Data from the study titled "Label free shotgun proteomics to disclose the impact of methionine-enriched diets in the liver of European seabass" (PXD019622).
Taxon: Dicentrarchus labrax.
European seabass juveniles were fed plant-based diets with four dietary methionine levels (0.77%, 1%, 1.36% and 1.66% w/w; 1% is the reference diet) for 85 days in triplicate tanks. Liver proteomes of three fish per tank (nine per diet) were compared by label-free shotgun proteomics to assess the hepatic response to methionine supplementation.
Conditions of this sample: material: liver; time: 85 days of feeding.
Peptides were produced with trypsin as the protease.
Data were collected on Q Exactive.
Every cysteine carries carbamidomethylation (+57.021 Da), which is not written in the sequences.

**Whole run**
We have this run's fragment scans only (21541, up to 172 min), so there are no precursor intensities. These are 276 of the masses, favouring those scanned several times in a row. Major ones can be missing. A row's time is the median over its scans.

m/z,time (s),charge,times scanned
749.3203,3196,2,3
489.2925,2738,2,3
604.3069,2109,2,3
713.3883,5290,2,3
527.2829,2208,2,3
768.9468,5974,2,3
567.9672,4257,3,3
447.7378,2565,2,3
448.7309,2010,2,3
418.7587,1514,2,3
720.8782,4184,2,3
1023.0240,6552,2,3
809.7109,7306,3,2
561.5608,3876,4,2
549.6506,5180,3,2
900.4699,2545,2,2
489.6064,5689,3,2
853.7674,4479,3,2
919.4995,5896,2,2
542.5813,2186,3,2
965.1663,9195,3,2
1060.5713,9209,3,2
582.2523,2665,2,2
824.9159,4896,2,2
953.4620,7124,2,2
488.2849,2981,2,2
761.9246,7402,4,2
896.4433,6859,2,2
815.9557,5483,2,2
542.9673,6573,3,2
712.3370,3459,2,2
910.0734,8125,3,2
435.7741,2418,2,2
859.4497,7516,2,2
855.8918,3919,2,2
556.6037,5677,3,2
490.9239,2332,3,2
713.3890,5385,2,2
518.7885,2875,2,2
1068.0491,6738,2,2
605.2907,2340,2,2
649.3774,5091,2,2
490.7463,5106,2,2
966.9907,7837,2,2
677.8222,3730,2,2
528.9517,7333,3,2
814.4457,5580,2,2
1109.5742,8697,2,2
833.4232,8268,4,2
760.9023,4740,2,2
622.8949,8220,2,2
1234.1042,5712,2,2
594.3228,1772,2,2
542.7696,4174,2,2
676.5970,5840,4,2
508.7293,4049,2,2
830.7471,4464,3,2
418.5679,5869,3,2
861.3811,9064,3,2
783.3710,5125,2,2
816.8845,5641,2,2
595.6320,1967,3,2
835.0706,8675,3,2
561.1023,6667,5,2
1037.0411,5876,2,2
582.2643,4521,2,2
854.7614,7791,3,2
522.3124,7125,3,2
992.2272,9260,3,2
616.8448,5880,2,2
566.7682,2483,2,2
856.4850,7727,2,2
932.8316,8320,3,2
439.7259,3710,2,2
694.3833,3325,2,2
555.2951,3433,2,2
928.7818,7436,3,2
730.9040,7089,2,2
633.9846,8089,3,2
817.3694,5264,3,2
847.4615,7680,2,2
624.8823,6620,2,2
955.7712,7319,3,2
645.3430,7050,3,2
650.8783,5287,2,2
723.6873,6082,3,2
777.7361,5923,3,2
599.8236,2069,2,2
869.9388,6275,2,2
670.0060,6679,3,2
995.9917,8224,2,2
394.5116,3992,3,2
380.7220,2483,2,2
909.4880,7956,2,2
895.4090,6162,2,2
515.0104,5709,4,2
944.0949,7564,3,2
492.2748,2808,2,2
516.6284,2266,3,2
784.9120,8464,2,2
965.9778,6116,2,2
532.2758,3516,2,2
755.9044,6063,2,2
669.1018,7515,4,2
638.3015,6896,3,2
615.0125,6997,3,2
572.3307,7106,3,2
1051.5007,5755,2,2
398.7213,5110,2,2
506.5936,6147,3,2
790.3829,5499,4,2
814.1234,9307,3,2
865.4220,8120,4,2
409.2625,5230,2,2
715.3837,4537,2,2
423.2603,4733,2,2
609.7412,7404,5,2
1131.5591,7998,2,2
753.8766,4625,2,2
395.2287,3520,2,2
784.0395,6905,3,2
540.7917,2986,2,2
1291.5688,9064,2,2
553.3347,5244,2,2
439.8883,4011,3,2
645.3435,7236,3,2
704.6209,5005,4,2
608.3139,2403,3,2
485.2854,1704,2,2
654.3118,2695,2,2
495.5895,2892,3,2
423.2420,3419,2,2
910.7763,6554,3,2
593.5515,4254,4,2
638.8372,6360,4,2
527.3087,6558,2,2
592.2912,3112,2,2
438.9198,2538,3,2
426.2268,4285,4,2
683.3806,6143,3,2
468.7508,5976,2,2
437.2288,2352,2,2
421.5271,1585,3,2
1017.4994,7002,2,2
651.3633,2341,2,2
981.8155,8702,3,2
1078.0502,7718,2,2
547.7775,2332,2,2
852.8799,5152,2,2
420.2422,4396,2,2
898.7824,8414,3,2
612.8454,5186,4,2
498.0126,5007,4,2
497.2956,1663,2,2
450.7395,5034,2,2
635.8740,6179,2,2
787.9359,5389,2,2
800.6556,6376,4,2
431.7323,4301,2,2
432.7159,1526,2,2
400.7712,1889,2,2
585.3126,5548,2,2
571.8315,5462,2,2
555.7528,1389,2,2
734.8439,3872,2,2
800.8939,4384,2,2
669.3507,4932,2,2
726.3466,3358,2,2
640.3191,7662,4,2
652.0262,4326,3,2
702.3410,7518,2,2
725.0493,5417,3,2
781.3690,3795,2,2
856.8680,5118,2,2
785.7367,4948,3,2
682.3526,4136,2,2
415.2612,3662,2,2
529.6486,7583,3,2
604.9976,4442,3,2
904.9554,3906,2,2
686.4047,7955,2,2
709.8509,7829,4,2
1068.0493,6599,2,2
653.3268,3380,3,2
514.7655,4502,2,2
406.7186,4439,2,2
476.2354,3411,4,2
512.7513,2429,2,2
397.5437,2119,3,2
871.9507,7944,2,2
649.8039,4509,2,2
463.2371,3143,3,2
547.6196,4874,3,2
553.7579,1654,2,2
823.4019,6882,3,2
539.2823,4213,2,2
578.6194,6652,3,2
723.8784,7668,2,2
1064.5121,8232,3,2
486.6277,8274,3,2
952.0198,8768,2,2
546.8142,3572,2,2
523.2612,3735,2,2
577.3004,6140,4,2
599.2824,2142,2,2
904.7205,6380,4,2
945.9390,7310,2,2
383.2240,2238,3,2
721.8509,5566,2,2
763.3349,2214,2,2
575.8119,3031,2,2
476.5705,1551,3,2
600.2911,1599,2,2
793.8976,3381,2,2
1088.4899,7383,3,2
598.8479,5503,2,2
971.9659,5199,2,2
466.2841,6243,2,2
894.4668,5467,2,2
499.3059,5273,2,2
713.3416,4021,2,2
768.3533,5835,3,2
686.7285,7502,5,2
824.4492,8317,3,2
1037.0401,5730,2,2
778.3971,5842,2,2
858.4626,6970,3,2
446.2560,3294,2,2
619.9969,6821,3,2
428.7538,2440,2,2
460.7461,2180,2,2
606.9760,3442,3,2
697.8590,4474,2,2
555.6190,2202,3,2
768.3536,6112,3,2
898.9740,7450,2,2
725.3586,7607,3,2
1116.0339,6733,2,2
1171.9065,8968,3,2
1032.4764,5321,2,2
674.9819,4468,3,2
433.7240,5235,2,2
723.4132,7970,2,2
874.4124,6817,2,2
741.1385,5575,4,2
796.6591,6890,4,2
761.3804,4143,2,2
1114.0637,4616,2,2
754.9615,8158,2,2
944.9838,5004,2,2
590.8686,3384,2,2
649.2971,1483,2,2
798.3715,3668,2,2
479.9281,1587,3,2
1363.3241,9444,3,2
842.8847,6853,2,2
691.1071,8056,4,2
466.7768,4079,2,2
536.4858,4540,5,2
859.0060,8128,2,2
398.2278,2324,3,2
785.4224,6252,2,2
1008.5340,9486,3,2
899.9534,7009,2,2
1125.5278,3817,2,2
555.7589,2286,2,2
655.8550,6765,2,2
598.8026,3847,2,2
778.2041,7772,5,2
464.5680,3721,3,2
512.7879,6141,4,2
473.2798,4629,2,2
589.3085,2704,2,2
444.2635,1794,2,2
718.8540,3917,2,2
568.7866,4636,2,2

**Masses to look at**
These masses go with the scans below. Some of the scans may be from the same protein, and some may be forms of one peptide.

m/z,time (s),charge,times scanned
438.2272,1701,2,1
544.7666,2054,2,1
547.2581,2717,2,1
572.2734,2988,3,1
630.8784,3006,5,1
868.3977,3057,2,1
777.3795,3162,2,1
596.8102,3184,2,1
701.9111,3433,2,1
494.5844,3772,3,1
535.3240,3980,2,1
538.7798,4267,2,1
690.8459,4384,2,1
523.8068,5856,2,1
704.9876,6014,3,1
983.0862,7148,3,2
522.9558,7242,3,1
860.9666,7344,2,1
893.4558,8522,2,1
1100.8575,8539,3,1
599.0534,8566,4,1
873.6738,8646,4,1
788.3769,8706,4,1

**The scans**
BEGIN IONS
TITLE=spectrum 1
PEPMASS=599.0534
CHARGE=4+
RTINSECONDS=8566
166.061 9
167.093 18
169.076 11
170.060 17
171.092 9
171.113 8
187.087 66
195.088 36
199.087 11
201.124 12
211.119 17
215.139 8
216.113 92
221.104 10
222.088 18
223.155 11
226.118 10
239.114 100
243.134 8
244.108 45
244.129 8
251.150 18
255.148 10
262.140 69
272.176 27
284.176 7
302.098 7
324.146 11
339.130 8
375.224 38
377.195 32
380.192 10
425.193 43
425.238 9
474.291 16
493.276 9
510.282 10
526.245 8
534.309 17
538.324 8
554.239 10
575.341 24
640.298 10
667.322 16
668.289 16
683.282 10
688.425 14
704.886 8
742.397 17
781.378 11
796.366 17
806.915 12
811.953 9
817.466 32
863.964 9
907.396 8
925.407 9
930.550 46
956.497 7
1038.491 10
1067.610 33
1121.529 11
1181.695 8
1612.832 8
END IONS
Possible sequences:
* GWTHWIEGDMLHLEITVLDK	99%
Protein: Cellular retinoic acid-binding protein 1 (RBP2, A0A8P4K162)
Explained peaks: y2 262.14, y3 375.22, y4 474.29, y5 575.34, y6 688.43, y7 817.47, y8 930.55, y9 1067.61, y9^2 534.31, y13^2 742.40, y14 1612.83, y14^2 806.92, y16^2 956.50, b2 244.11, b5 668.29, b6 781.38, b13^3 526.25, y2-H2O 244.13, y12-H2O^2 704.89, a2 216.11, a5 640.30, TV internal 201.12, TH-CO internal 211.12, IT internal 215.14, TH-H2O internal 221.10, LH-CO internal 223.16, TH internal 239.11, IE internal 243.13, LH internal 251.15, EGD internal 302.10, HW internal 324.15, HLE internal 380.19, WTH internal 425.19, LHLE internal 493.28

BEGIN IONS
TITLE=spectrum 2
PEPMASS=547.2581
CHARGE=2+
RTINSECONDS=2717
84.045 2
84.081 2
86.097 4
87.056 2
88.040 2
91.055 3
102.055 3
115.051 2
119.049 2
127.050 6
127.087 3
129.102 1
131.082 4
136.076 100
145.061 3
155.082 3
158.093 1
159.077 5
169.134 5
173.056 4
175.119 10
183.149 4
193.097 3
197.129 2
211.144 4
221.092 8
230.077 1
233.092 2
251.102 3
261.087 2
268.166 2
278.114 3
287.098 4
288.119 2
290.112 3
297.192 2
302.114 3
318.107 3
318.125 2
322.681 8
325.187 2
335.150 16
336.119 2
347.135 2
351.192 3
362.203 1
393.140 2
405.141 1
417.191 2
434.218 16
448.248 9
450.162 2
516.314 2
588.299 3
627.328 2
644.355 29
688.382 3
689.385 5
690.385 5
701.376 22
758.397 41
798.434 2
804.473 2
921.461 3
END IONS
Possible sequences:
* GDYGGPLVCR	99%
Protein: Peptidase S1 domain-containing protein (LOC127357031, A0A8P4PWG6)
Explained peaks: y1 175.12, y2 335.15, y3 434.22, y5 644.36, y5^2 322.68, y6 701.38, y6^2 351.19, y7 758.40, y8 921.46, b2 173.06, b3 336.12, b4 393.14, b5 450.16, y1-NH3 158.09, y2-NH3 318.13, y3-NH3 417.19, y5-NH3 627.33, b3-H2O 318.11, a2 145.06, GG-CO internal 87.06, GG internal 115.05, GP-CO internal 127.09, GP internal 155.08, PL-CO internal 183.15, YG-CO internal 193.10, PL internal 211.14, YG internal 221.09, GPL internal 268.17, YGG internal 278.11, GGPL internal 325.19, L/I immonium 86.10, D immonium 88.04, Y immonium 136.08

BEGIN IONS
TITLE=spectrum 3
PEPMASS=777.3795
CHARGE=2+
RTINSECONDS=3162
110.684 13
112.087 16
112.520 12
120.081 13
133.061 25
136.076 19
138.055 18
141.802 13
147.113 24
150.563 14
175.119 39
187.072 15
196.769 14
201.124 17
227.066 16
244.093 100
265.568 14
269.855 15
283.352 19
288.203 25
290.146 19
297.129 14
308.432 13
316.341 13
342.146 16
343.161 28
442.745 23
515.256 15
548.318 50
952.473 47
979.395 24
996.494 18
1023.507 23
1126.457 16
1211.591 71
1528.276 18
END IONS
Possible sequences:
* DQVTSASSTEPYIR	99%
Protein: Phosphoinositide phospholipase C (plcd3a, A0A8C4HHH2)
Explained peaks: y1 175.12, y2 288.20, y4 548.32, y8 952.47, y9 1023.51, y11 1211.59, b2 244.09, b3 343.16, b2-NH3 227.07, VT internal 201.12, R-NH3 immonium 112.09, Y immonium 136.08

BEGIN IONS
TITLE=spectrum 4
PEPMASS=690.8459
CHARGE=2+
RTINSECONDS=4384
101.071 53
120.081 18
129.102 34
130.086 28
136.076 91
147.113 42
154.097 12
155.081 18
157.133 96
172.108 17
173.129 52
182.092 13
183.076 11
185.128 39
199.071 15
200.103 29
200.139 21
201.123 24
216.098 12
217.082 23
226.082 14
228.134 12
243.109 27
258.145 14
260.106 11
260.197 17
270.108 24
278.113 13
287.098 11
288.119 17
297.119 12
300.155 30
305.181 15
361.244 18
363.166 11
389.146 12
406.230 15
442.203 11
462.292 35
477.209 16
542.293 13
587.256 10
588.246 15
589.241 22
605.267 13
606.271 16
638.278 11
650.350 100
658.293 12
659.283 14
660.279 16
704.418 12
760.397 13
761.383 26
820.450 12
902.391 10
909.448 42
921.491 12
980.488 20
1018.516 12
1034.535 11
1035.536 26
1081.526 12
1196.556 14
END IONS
Possible sequences:
* ALDTAMQPFTSAK	99%
Protein: Enoyl-[acyl-carrier-protein] reductase, mitochondrial (mecr, A0A8C4F5Y5)
Explained peaks: y1 147.11, y3 305.18, y4 406.23, y6 650.35, y8 909.45, y9 980.49, y10 1081.53, y11 1196.56, b2 185.13, b3 300.16, y1-H2O 129.10, y1-NH3 130.09, y2-H2O 200.14, y2-NH3 201.12, y7-H2O 760.40, y7-NH3 761.38, a2 157.13, DTA-H2O internal 270.11, DTA internal 288.12, Q immonium 101.07, F immonium 120.08

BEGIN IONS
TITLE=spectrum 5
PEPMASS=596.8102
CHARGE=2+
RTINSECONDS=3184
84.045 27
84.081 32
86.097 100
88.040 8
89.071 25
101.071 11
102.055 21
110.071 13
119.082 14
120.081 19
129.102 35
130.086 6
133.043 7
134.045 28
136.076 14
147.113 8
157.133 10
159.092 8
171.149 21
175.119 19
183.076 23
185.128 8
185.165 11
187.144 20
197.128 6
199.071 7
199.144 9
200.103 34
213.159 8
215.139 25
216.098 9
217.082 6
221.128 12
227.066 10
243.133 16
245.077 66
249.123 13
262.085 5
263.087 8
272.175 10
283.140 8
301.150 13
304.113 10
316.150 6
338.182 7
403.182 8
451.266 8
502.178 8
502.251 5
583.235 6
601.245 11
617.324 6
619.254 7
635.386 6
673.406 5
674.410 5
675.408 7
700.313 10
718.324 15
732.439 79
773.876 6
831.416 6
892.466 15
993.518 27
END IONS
Possible sequences:
* AQTCPALLYR	99%
Protein: Enoyl-[acyl-carrier-protein] reductase, mitochondrial (mecr, A0A8C4F5Y5)
Explained peaks: y1 175.12, y2 338.18, y3 451.27, y5 635.39, y6 732.44, y7 892.47, y8 993.52, b2 200.10, b3 301.15, b2-NH3 183.08, b3-H2O 283.14, Q-NH3 immonium 84.05, L/I immonium 86.10, Q immonium 101.07, C(cam) immonium 133.04, Y immonium 136.08

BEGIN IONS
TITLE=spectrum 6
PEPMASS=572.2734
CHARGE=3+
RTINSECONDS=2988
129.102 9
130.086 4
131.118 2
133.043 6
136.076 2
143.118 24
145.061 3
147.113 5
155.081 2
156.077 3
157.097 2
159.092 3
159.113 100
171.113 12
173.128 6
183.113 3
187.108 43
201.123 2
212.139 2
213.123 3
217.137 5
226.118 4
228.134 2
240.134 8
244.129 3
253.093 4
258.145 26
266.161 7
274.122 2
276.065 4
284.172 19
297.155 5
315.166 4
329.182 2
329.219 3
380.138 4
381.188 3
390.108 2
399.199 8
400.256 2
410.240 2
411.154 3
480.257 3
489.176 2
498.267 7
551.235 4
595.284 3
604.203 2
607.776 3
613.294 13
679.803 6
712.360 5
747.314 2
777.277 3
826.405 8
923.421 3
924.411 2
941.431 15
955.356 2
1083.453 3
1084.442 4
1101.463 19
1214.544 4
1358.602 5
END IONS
Possible sequences:
* SVAVGSLCDNVDVDHK	99%
Protein: Paraoxonase (A0A8C4GPX9)
Explained peaks: y1 147.11, y2 284.17, y3 399.20, y4 498.27, y5 613.29, y6 712.36, y7 826.41, y8 941.43, y9 1101.46, y9^2 551.24, y10 1214.54, y10^2 607.78, y12 1358.60, y12^2 679.80, b2 187.11, b3 258.15, y1-H2O 129.10, y1-NH3 130.09, y2-H2O 266.16, y3-H2O 381.19, y4-H2O 480.26, y5-H2O 595.28, y8-H2O 923.42, y8-NH3 924.41, y9-H2O 1083.45, y9-NH3 1084.44, b3-H2O 240.13, a2 159.11, VA-CO internal 143.12, GS internal 145.06, VG internal 157.10, VA internal 171.11, SL-CO internal 173.13, SL-H2O internal 183.11, SL internal 201.12, VGS-H2O internal 226.12, AVG internal 228.13, VGS internal 244.13, DH internal 253.09, LC internal 274.12, CD internal 276.07, AVGS internal 315.17, CDN internal 390.11, CDNV internal 489.18, C(cam) immonium 133.04

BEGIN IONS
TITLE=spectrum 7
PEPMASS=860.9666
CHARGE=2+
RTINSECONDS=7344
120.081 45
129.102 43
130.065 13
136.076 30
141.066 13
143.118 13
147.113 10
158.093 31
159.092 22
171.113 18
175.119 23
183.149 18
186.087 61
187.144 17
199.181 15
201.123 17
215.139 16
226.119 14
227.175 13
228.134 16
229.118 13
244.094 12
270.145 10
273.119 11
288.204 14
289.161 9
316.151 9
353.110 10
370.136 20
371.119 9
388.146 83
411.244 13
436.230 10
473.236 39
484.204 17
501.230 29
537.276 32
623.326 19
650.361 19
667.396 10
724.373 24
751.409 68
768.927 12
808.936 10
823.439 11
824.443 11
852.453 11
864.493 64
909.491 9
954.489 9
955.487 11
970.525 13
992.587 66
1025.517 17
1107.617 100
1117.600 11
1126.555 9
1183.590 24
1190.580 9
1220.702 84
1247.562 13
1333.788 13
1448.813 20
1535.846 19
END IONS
Possible sequences:
* NASDIIDKLTLTFNR	99%
Protein: ATP synthase subunit gamma (atp5f1c, A0A8C4IM61)
Explained peaks: y1 175.12, y2 289.16, y3 436.23, y4 537.28, y5 650.36, y6 751.41, y7 864.49, y8 992.59, y9 1107.62, y10 1220.70, y11 1333.79, y11^2 667.40, y12 1448.81, y13 1535.85, b2 186.09, b3 273.12, b4 388.15, b5 501.23, b9 970.53, b4-H2O 370.14, b4-NH3 371.12, b5-NH3 484.20, a2 158.09, a5 473.24, precursor-NH3^2 852.45, LT-CO internal 187.14, II-CO internal 199.18, DI-CO internal 201.12, LT internal 215.14, II internal 227.18, DI internal 229.12, SDI internal 316.15, F immonium 120.08

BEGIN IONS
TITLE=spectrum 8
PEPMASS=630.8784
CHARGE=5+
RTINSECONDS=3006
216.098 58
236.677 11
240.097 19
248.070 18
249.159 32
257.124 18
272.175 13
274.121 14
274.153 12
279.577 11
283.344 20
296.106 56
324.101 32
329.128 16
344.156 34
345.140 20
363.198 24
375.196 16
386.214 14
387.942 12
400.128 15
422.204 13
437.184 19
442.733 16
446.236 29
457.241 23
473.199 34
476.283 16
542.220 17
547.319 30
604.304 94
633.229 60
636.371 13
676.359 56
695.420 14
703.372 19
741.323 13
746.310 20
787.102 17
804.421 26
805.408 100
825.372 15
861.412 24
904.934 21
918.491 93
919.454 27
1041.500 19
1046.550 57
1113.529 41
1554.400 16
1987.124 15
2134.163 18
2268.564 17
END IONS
Possible sequences:
* TDQQCICYLCSVDEHKGHDTVSAAAER	99%
Protein: Tripartite motif-containing protein 16 (A0A8P4FZ62)
Explained peaks: y3 375.20, y4 446.24, y6 604.30, y7 703.37, y8 804.42, y9 919.45, y11 1113.53, y16^2 861.41, y17^2 904.93, b3 345.14, b4 473.20, b5 633.23, b6 746.31, ICY internal 437.18

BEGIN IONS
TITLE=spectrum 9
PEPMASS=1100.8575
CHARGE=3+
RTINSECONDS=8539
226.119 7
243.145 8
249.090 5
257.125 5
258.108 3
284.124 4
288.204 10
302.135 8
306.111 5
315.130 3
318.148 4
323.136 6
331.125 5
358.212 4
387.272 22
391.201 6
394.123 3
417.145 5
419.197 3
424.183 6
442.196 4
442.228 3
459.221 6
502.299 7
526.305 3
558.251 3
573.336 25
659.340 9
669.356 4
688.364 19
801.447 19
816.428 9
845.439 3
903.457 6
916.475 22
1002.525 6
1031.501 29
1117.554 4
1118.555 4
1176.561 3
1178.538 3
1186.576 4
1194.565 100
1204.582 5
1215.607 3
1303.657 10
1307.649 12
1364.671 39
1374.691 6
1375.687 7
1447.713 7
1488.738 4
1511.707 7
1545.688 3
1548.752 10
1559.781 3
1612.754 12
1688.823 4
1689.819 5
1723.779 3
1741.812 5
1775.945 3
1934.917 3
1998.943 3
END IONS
Possible sequences:
* TDNKPLFSVDSVANAETM[Oxidation]GIYDDIDADVLR	99%
Protein: ATP synthase subunit gamma (atp5f1c, A0A8C4IM61)
Explained peaks: y2 288.20, y3 387.27, y4 502.30, y5 573.34, y6 688.36, y7 801.45, y8 916.48, y9 1031.50, y10 1194.57, y11 1307.65, y12 1364.67, y13 1511.71, y14 1612.75, b3 331.13, b4 459.22, b6 669.36, b7 816.43, b8 903.46, b9 1002.53, b10 1117.55, b11 1204.58, b12 1303.66, b13 1374.69, b14 1488.74, b15 1559.78, b16 1688.82, y10-H2O 1176.56, y13-CH4SO 1447.71, y14-CH4SO 1548.75, y15-H2O 1723.78, b4-NH3 442.20, b11-H2O 1186.58, NK internal 243.15, TM[Oxidation] internal 249.09, ANA internal 257.13, SVD-H2O internal 284.12, SVD internal 302.14, TM[Oxidation]G internal 306.11, NAE internal 315.13, M[Oxidation]GI internal 318.15, PLF internal 358.21, YDD internal 394.12, TM[Oxidation]GI internal 419.20, PLFSVD internal 659.34, b10+i 1118.56, b13+i 1375.69, b16+i 1689.82

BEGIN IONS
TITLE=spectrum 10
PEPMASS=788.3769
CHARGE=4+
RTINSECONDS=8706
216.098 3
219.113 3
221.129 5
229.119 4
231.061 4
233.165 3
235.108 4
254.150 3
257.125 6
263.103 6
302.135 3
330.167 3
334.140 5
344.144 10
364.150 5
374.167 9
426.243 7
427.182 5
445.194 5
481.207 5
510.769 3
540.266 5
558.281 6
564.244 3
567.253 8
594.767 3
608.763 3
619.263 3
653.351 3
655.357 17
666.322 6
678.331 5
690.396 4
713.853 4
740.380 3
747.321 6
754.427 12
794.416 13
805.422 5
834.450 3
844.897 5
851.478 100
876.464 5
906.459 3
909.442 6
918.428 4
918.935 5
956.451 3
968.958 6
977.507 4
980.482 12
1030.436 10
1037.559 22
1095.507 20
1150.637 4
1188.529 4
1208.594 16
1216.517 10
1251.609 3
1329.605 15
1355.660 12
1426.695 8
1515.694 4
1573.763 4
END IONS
Possible sequences:
* TLDDLLSAGQAETFDFAFIDADKVNYDR	99%
Protein: Catechol-O-methyltransferase domain-containing protein 1 (COMTD1, E6ZHH2)
Explained peaks: y4 567.25, y5 666.32, y6 794.42, y7 909.44, y8 980.48, y9 1095.51, y10 1208.59, y11 1355.66, y11^2 678.33, y12 1426.70, y12^2 713.85, y13 1573.76, y14^2 844.90, y15^2 918.43, y16^2 968.96, b3 330.17, b4 445.19, b5 558.28, b4-H2O 427.18, b5-H2O 540.27, b6-H2O 653.35, b7-H2O 740.38, SAG internal 216.10, AGQ internal 257.13, AET internal 302.14, DFA internal 334.14, LDD internal 344.14, TFD internal 364.15, FDFA internal 481.21, y15^2+i 918.94

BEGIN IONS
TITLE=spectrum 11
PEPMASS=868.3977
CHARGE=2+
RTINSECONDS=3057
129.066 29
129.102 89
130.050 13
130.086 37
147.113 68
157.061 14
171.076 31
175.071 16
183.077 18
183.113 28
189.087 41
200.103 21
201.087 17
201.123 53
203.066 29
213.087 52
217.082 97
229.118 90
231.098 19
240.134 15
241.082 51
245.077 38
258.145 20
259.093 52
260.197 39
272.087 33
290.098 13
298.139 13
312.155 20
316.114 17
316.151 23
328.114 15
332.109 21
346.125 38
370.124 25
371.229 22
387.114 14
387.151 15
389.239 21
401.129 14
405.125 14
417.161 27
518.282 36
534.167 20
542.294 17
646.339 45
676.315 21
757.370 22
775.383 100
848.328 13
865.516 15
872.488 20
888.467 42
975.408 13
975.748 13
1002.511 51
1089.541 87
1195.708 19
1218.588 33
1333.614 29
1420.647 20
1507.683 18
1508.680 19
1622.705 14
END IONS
Possible sequences:
* IDSSDESNIEQEEIK	99%
Protein: Alpha-2-macroglobulin (LOC127362165, A0A8P4G730)
Explained peaks: y1 147.11, y2 260.20, y3 389.24, y4 518.28, y5 646.34, y6 775.38, y7 888.47, y8 1002.51, y9 1089.54, y10 1218.59, y11 1333.61, y12 1420.65, y13 1507.68, y14 1622.71, b2 229.12, b3 316.15, b8 848.33, y1-H2O 129.10, y1-NH3 130.09, y3-H2O 371.23, y6-H2O 757.37, b3-H2O 298.14, a2 201.12, SS-H2O internal 157.06, SS internal 175.07, ES-CO internal 189.09, DS internal 203.07, ES internal 217.08, EE-CO internal 231.10, EE-H2O internal 241.08, DE internal 245.08, EE internal 259.09, DSS-H2O internal 272.09, DSS internal 290.10, SDE internal 332.11, EQE internal 387.15, DSSD internal 405.13, y13+i 1508.68

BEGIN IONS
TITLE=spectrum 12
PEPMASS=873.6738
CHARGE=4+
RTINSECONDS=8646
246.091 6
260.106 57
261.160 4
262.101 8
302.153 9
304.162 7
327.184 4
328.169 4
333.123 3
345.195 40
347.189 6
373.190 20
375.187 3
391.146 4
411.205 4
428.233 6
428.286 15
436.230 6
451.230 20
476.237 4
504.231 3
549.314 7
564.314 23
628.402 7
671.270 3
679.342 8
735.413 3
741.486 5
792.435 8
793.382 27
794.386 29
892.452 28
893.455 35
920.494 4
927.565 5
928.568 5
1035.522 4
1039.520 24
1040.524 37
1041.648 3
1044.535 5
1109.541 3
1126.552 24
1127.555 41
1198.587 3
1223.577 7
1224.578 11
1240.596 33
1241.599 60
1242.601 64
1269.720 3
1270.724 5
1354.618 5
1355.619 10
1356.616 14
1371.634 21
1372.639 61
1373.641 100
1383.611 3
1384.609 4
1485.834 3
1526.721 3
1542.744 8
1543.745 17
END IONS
Possible sequences:
* KPPSFTDASIVATELLNCGYEYDQGSVIFNR	80%
* PKPSFTDASIVATELLNCGYEYDQGSVIFNR	5%
These differ by one swap of neighbours.
Protein: ATP synthase subunit gamma (atp5f1c, A0A8C4IM61), if the peptide is right
Explained peaks under the best match: y3 436.23, y4 549.31, y6 735.41, y7 792.44, y8 920.49, y9 1035.52, y10 1198.59, y21^2 1224.58, b10 1044.54

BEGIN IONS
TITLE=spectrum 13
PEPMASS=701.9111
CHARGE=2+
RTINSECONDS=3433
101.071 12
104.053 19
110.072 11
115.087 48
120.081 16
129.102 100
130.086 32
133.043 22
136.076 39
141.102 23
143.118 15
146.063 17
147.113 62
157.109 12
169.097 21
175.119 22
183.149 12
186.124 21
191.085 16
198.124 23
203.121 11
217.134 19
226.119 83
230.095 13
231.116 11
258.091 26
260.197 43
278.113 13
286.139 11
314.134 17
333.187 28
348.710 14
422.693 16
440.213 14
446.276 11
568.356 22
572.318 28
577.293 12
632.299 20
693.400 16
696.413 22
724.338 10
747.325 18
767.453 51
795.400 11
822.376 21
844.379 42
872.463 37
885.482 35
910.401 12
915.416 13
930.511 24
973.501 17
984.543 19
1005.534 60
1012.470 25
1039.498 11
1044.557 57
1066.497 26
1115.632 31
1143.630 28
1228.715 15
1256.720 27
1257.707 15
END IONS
Possible sequences:
* RAVLQQAYNVLK	99%
Protein: Arsenite methyltransferase (zgc:153372, A0A8C4E4D1)
Explained peaks: y1 147.11, y2 260.20, b5 568.36, b6 696.41, b6^2 348.71, b7 767.45, b8 930.51, b9 1044.56, b10 1143.63, b10^2 572.32, b11 1256.72, y1-H2O 129.10, y1-NH3 130.09, a10 1115.63, a11 1228.72, precursor-NH3^2 693.40, Q immonium 101.07, Y immonium 136.08

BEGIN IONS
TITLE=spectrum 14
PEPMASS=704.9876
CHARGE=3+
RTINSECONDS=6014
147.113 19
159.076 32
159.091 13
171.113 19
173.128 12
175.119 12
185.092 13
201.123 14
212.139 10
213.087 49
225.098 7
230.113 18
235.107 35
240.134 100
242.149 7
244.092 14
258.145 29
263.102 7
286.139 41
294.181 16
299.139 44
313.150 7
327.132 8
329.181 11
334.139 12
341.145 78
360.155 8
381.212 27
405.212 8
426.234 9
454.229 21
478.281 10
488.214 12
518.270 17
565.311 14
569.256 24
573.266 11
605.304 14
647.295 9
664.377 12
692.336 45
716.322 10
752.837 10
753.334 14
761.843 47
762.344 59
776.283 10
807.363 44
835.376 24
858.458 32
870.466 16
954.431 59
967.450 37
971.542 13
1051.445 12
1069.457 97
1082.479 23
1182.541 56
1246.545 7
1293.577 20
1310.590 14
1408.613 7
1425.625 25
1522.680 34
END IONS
Possible sequences:
* GTVADFPDQLDFDSSHSFK	99%
Protein: Arsenite methyltransferase (zgc:153372, A0A8C4E4D1)
Explained peaks: y1 147.11, y2 294.18, y3 381.21, y4 518.27, y5 605.30, y6 692.34, y7 807.36, y8 954.43, y9 1069.46, y10 1182.54, y11 1310.59, y12 1425.63, y13 1522.68, y13^2 761.84, y14^2 835.38, b2 159.08, b3 258.15, b4 329.18, y9-H2O 1051.45, y11-NH3 1293.58, y11-NH3^2 647.30, y12-NH3 1408.61, y13-H2O^2 752.84, y13-NH3^2 753.33, b3-H2O 240.13, b6-H2O 573.27, VA internal 171.11, TV-CO internal 173.13, PD-CO internal 185.09, TV internal 201.12, PD internal 213.09, SH internal 225.10, SF internal 235.11, QL internal 242.15, DQ internal 244.09, DF internal 263.10, VAD internal 286.14, ADF internal 334.14, PDQ internal 341.15, DFP internal 360.16, PDQL internal 454.23, FPDQ internal 488.21, PDQLD internal 569.26, PDQLDF internal 716.32, y13^2+i 762.34

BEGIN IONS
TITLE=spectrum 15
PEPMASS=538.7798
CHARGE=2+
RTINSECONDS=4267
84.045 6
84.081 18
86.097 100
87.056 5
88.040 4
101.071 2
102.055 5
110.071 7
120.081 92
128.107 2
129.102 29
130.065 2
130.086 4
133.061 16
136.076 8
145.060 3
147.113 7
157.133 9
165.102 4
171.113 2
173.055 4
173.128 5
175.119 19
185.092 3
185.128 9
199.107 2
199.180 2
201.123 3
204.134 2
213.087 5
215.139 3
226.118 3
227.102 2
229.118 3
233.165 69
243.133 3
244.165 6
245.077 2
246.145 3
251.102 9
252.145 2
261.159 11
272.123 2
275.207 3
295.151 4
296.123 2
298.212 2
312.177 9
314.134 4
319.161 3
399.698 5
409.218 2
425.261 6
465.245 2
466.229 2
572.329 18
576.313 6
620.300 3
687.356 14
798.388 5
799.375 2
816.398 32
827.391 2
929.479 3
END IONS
Possible sequences:
* FIEDFIHR	99%
Protein: Peptidase S1 domain-containing protein (LOC127357031, A0A8P4PWG6)
Explained peaks: y1 175.12, y2 312.18, y3 425.26, y4 572.33, y5 687.36, y6 816.40, y7 929.48, y7^2 465.25, b2 261.16, y2-NH3 295.15, y6-H2O 798.39, y6-NH3 799.38, y6-H2O^2 399.70, a2 233.17, IE-CO internal 215.14, IE internal 243.13, ED internal 245.08, E-H2O immonium 84.05, L/I immonium 86.10, D immonium 88.04, E immonium 102.06, H immonium 110.07, F immonium 120.08

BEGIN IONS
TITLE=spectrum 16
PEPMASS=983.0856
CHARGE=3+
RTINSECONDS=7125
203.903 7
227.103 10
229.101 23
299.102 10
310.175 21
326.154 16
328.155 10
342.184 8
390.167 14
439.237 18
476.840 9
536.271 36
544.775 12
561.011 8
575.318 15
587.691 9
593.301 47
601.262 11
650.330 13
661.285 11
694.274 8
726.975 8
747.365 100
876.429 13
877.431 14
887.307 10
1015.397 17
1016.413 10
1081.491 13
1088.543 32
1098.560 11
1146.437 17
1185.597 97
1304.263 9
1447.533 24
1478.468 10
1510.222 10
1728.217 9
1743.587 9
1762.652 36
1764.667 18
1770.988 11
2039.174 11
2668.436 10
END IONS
Possible sequences: no confident match

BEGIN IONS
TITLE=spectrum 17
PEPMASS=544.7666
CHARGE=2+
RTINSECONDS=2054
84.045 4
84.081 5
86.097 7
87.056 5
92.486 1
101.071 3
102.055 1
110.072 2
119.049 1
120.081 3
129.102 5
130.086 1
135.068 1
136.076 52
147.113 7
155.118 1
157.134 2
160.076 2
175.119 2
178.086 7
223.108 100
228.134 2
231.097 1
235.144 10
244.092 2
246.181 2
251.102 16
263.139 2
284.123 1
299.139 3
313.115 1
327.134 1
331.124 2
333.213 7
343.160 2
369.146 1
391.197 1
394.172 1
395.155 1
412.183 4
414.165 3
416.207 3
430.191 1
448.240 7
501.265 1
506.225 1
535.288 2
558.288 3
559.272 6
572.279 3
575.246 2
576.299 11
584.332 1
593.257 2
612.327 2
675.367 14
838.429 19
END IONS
Possible sequences:
* SYYVQDSVK	99%
Protein: SEC14-like protein 2 (sec14l7, A0A8C4DZT9)
Explained peaks: y1 147.11, y2 246.18, y3 333.21, y4 448.24, y5 576.30, y6 675.37, y7 838.43, b2 251.10, b3 414.17, y1-H2O 129.10, y1-NH3 130.09, y5-H2O 558.29, y5-NH3 559.27, a2 223.11, VQ internal 228.13, YV-CO internal 235.14, QD internal 244.09, YV internal 263.14, YY-CO internal 299.14, QDS-H2O internal 313.12, YY internal 327.13, QDS internal 331.12, VQD internal 343.16, YVQ internal 391.20, VQDS internal 430.19, YVQD internal 506.23, Q-NH3 immonium 84.05, K-NH3 immonium 84.08, Q immonium 101.07, Y immonium 136.08

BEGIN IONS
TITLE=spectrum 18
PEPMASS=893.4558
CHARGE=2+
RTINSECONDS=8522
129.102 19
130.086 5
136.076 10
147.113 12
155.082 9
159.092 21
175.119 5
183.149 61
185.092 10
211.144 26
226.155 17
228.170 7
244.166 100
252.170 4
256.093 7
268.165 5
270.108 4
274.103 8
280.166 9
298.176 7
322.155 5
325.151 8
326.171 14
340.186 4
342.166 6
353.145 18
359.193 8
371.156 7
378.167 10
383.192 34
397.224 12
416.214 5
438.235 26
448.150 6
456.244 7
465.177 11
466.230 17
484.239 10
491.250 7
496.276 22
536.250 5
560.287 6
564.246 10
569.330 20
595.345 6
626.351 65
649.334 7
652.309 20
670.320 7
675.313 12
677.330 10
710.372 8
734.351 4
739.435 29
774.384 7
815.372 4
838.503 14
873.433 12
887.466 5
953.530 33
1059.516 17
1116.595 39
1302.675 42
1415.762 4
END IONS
Possible sequences:
* EGSPIWYDVIGPLDPK	99%
Protein: SEC14-like protein 2 (sec14l7, A0A8C4DZT9)
Explained peaks: y1 147.11, y2 244.17, y3 359.19, y5 569.33, y6 626.35, y7 739.44, y8 838.50, y9 953.53, y10 1116.60, y11 1302.68, y12 1415.76, b3 274.10, b4 371.16, b5 484.24, b6 670.32, y1-H2O 129.10, y1-NH3 130.09, y2-H2O 226.16, y3-NH3 342.17, b3-H2O 256.09, b4-H2O 353.15, b5-H2O 466.23, b6-H2O 652.31, b7-H2O 815.37, a5 456.24, GP internal 155.08, PI-CO internal 183.15, SP internal 185.09, PI internal 211.14, IGP internal 268.17, SPI-H2O internal 280.17, SPI internal 298.18, PLD internal 326.17, YDV internal 378.17, GPLD internal 383.19, PIW internal 397.22, WYD internal 465.18, YDVI internal 491.25, PIWY internal 560.29, WYDV internal 564.25, PIWYD internal 675.31, PIWYDV internal 774.38, Y immonium 136.08, W immonium 159.09

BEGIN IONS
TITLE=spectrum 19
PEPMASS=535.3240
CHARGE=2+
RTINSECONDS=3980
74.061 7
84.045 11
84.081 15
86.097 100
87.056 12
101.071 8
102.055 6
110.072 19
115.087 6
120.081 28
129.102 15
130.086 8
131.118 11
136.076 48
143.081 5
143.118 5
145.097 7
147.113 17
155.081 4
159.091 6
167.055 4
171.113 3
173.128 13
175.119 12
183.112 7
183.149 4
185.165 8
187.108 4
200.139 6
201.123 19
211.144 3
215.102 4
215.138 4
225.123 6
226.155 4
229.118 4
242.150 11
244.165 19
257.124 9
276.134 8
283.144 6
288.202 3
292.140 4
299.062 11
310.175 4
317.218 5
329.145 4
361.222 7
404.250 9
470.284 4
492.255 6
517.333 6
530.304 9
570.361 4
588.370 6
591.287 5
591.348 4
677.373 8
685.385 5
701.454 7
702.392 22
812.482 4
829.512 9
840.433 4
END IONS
Possible sequences: no peptide assigned

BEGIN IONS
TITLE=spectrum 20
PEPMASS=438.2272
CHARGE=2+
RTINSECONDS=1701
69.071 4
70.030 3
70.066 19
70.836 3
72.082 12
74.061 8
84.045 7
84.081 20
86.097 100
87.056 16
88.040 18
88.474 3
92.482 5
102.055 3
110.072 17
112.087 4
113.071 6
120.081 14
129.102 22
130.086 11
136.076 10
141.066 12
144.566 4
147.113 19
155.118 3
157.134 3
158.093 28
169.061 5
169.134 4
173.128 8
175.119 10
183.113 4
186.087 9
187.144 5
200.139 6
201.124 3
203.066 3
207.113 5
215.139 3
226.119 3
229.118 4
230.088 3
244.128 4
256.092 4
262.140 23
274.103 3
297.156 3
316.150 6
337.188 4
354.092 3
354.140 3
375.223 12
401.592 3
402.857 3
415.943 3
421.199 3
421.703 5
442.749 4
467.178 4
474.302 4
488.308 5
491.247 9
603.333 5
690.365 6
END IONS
Compared with scan 7, the neutral mass is about 845.48 Da lighter. Recurring here: that scan's b2. Moved by the same mass: that scan's y8 to 147.11 (y1 here), y9 to 262.14 (y2 here), y10 to 375.22 (y3 here), y11 to 488.31 (y4 here), y12 to 603.33 (y5 here).
Possible sequences:
* NASDIIDK	99%
Protein: ATP synthase subunit gamma (atp5f1c, A0A8C4IM61)
Explained peaks: y1 147.11, y2 262.14, y3 375.22, y4 488.31, y5 603.33, y6 690.37, b2 186.09, y1-H2O 129.10, y1-NH3 130.09, y2-H2O 244.13, b2-NH3 169.06, b3-NH3 256.09, a1 87.06, a2 158.09, DI-CO internal 201.12, SD internal 203.07, DI internal 229.12, ASD internal 274.10, SDI internal 316.15, K-NH3 immonium 84.08, L/I immonium 86.10, D immonium 88.04

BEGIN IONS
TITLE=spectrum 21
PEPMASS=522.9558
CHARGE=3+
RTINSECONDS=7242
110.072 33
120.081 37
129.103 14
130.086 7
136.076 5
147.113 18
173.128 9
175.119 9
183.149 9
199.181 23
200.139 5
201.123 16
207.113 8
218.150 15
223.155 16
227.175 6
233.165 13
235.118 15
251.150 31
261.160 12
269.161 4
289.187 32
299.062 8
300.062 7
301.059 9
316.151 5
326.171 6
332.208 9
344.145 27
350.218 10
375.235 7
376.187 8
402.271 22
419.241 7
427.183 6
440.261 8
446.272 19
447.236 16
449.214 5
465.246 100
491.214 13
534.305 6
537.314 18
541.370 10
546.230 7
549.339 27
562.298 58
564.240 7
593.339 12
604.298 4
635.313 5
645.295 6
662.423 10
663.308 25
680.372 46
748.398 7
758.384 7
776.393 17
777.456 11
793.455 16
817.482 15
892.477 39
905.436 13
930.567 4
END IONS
Possible sequences:
* HLVDPIDDLFIAAK	99%
Protein: D-glutamate cyclase (dglucy, A0A8C4GHY8)
Explained peaks: y1 147.11, y2 218.15, y3 289.19, y4 402.27, y5 549.34, y6 662.42, y7 777.46, y8 892.48, b2 251.15, b3 350.22, b4 465.25, b5 562.30, b8 905.44, y1-H2O 129.10, y1-NH3 130.09, y2-H2O 200.14, y2-NH3 201.12, b3-H2O 332.21, b4-H2O 447.24, a2 223.16, a5 534.31, LF-CO internal 233.17, LF internal 261.16, DPI internal 326.17, IDD internal 344.15, DLF internal 376.19, DDLF internal 491.21, H immonium 110.07, F immonium 120.08

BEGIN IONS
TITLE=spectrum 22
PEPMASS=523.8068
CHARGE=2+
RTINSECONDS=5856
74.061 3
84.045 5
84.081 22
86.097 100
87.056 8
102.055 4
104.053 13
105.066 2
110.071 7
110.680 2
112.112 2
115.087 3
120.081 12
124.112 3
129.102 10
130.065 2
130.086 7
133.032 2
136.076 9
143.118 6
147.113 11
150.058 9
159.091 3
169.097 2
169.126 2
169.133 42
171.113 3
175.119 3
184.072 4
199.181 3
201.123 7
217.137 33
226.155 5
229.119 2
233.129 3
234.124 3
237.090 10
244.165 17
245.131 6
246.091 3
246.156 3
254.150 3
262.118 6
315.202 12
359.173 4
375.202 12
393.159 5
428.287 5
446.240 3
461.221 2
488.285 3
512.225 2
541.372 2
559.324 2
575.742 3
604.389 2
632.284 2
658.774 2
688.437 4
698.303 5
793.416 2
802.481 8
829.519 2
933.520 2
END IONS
Possible sequences:
* IMNFLIAPK	99%
Protein: DEK proto-oncogene (A0A8P4GK95)
Explained peaks: y1 147.11, y2 244.17, y3 315.20, y4 428.29, y5 541.37, y6 688.44, y7 802.48, y8 933.52, b2 245.13, b3 359.17, y1-H2O 129.10, y1-NH3 130.09, y2-H2O 226.16, a2 217.14, AP internal 169.10, NF-CO internal 234.12, MN internal 246.09, NF internal 262.12, NFL internal 375.20, MNF internal 393.16, NFLI internal 488.29, K-NH3 immonium 84.08, L/I immonium 86.10, N immonium 87.06, M immonium 104.05, F immonium 120.08

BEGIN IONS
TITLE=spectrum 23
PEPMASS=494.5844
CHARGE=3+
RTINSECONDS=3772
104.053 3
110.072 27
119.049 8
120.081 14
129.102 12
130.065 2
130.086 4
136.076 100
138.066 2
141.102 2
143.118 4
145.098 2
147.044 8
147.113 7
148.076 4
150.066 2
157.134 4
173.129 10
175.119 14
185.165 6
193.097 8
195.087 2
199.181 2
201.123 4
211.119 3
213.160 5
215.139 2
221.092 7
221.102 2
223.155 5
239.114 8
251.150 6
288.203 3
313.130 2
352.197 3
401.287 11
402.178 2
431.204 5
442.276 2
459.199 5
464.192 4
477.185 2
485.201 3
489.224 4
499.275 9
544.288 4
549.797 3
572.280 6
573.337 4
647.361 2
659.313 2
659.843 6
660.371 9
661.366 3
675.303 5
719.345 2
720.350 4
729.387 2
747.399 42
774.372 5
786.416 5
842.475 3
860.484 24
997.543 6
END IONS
Possible sequences:
* YGYTHLSSGDLLR	99%
Protein: Adenylate kinase isoenzyme 1 (AK1, A0A8C4DBM1)
Explained peaks: y1 175.12, y2 288.20, y3 401.29, y5 573.34, y6 660.37, y7 747.40, y8 860.48, y9 997.54, y9^2 499.28, y10^2 549.80, y12^2 659.84, b2 221.09, b4 485.20, y7-H2O 729.39, y8-H2O 842.48, a2 193.10, LS-CO internal 173.13, LS internal 201.12, TH-CO internal 211.12, TH-H2O internal 221.10, HL-CO internal 223.16, TH internal 239.11, HL internal 251.15, THL internal 352.20, YTH internal 402.18, GYTH internal 459.20, H immonium 110.07, Y immonium 136.08

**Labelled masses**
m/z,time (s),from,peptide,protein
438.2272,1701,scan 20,NASDIIDK,atp5f1c
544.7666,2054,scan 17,SYYVQDSVK,sec14l7
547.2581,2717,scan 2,GDYGGPLVCR,Peptidase S1 domain-containing protein (A0A8P4PWG6)
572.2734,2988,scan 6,SVAVGSLCDNVDVDHK,Paraoxonase (A0A8C4GPX9)
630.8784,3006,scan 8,TDQQCICYLCSVDEHKGHDTVSAAAER,Tripartite motif-containing protein 16 (A0A8P4FZ62)
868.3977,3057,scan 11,IDSSDESNIEQEEIK,Alpha-2-macroglobulin (A0A8P4G730)
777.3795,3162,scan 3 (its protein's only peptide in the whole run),DQVTSASSTEPYIR,plcd3a (rests on one peptide)
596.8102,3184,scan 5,AQTCPALLYR,mecr
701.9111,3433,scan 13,RAVLQQAYNVLK,Arsenite methyltransferase (A0A8C4E4D1)
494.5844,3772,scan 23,YGYTHLSSGDLLR,AK1
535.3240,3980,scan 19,unknown,-
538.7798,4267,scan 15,FIEDFIHR,Peptidase S1 domain-containing protein (A0A8P4PWG6)
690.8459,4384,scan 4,ALDTAMQPFTSAK,mecr
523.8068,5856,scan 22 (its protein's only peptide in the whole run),IMNFLIAPK,DEK proto-oncogene (A0A8P4GK95) (rests on one peptide)
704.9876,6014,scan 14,GTVADFPDQLDFDSSHSFK,Arsenite methyltransferase (A0A8C4E4D1)
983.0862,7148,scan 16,unknown,-
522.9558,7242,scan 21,HLVDPIDDLFIAAK,dglucy
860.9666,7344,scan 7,NASDIIDKLTLTFNR,atp5f1c
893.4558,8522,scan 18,EGSPIWYDVIGPLDPK,sec14l7
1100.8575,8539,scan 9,TDNKPLFSVDSVANAETM[Oxidation]GIYDDIDADVLR,atp5f1c
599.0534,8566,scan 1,GWTHWIEGDMLHLEITVLDK,RBP2
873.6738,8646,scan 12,KPPSFTDASIVATELLNCGYEYDQGSVIFNR (uncertain),"atp5f1c, if the peptide is right"
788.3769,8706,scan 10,TLDDLLSAGQAETFDFAFIDADKVNYDR,COMTD1

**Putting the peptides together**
- Scans 2 and 15: 2 peptides of Peptidase S1 domain-containing protein (LOC127357031, A0A8P4PWG6). These scans cover residues 216-225 and 262-269 of its 277 residues.
- Scans 4 and 5: 2 peptides of Enoyl-[acyl-carrier-protein] reductase, mitochondrial (mecr, A0A8C4F5Y5). These scans cover residues 40-49 and 358-370 of its 375 residues.
- Scans 7, 9 and 20: 3 peptides of ATP synthase subunit gamma (atp5f1c, A0A8C4IM61). These scans cover residues 194-223 and 259-273 of its 294 residues. Scan 12 may belong here too.
- Scans 13 and 14: 2 peptides of Arsenite methyltransferase (zgc:153372, A0A8C4E4D1). These scans cover residues 165-176 and 277-295 of its 361 residues.
- Scans 17 and 18: 2 peptides of SEC14-like protein 2 (sec14l7, A0A8C4DZT9). These scans cover residues 95-110 and 268-276 of its 399 residues.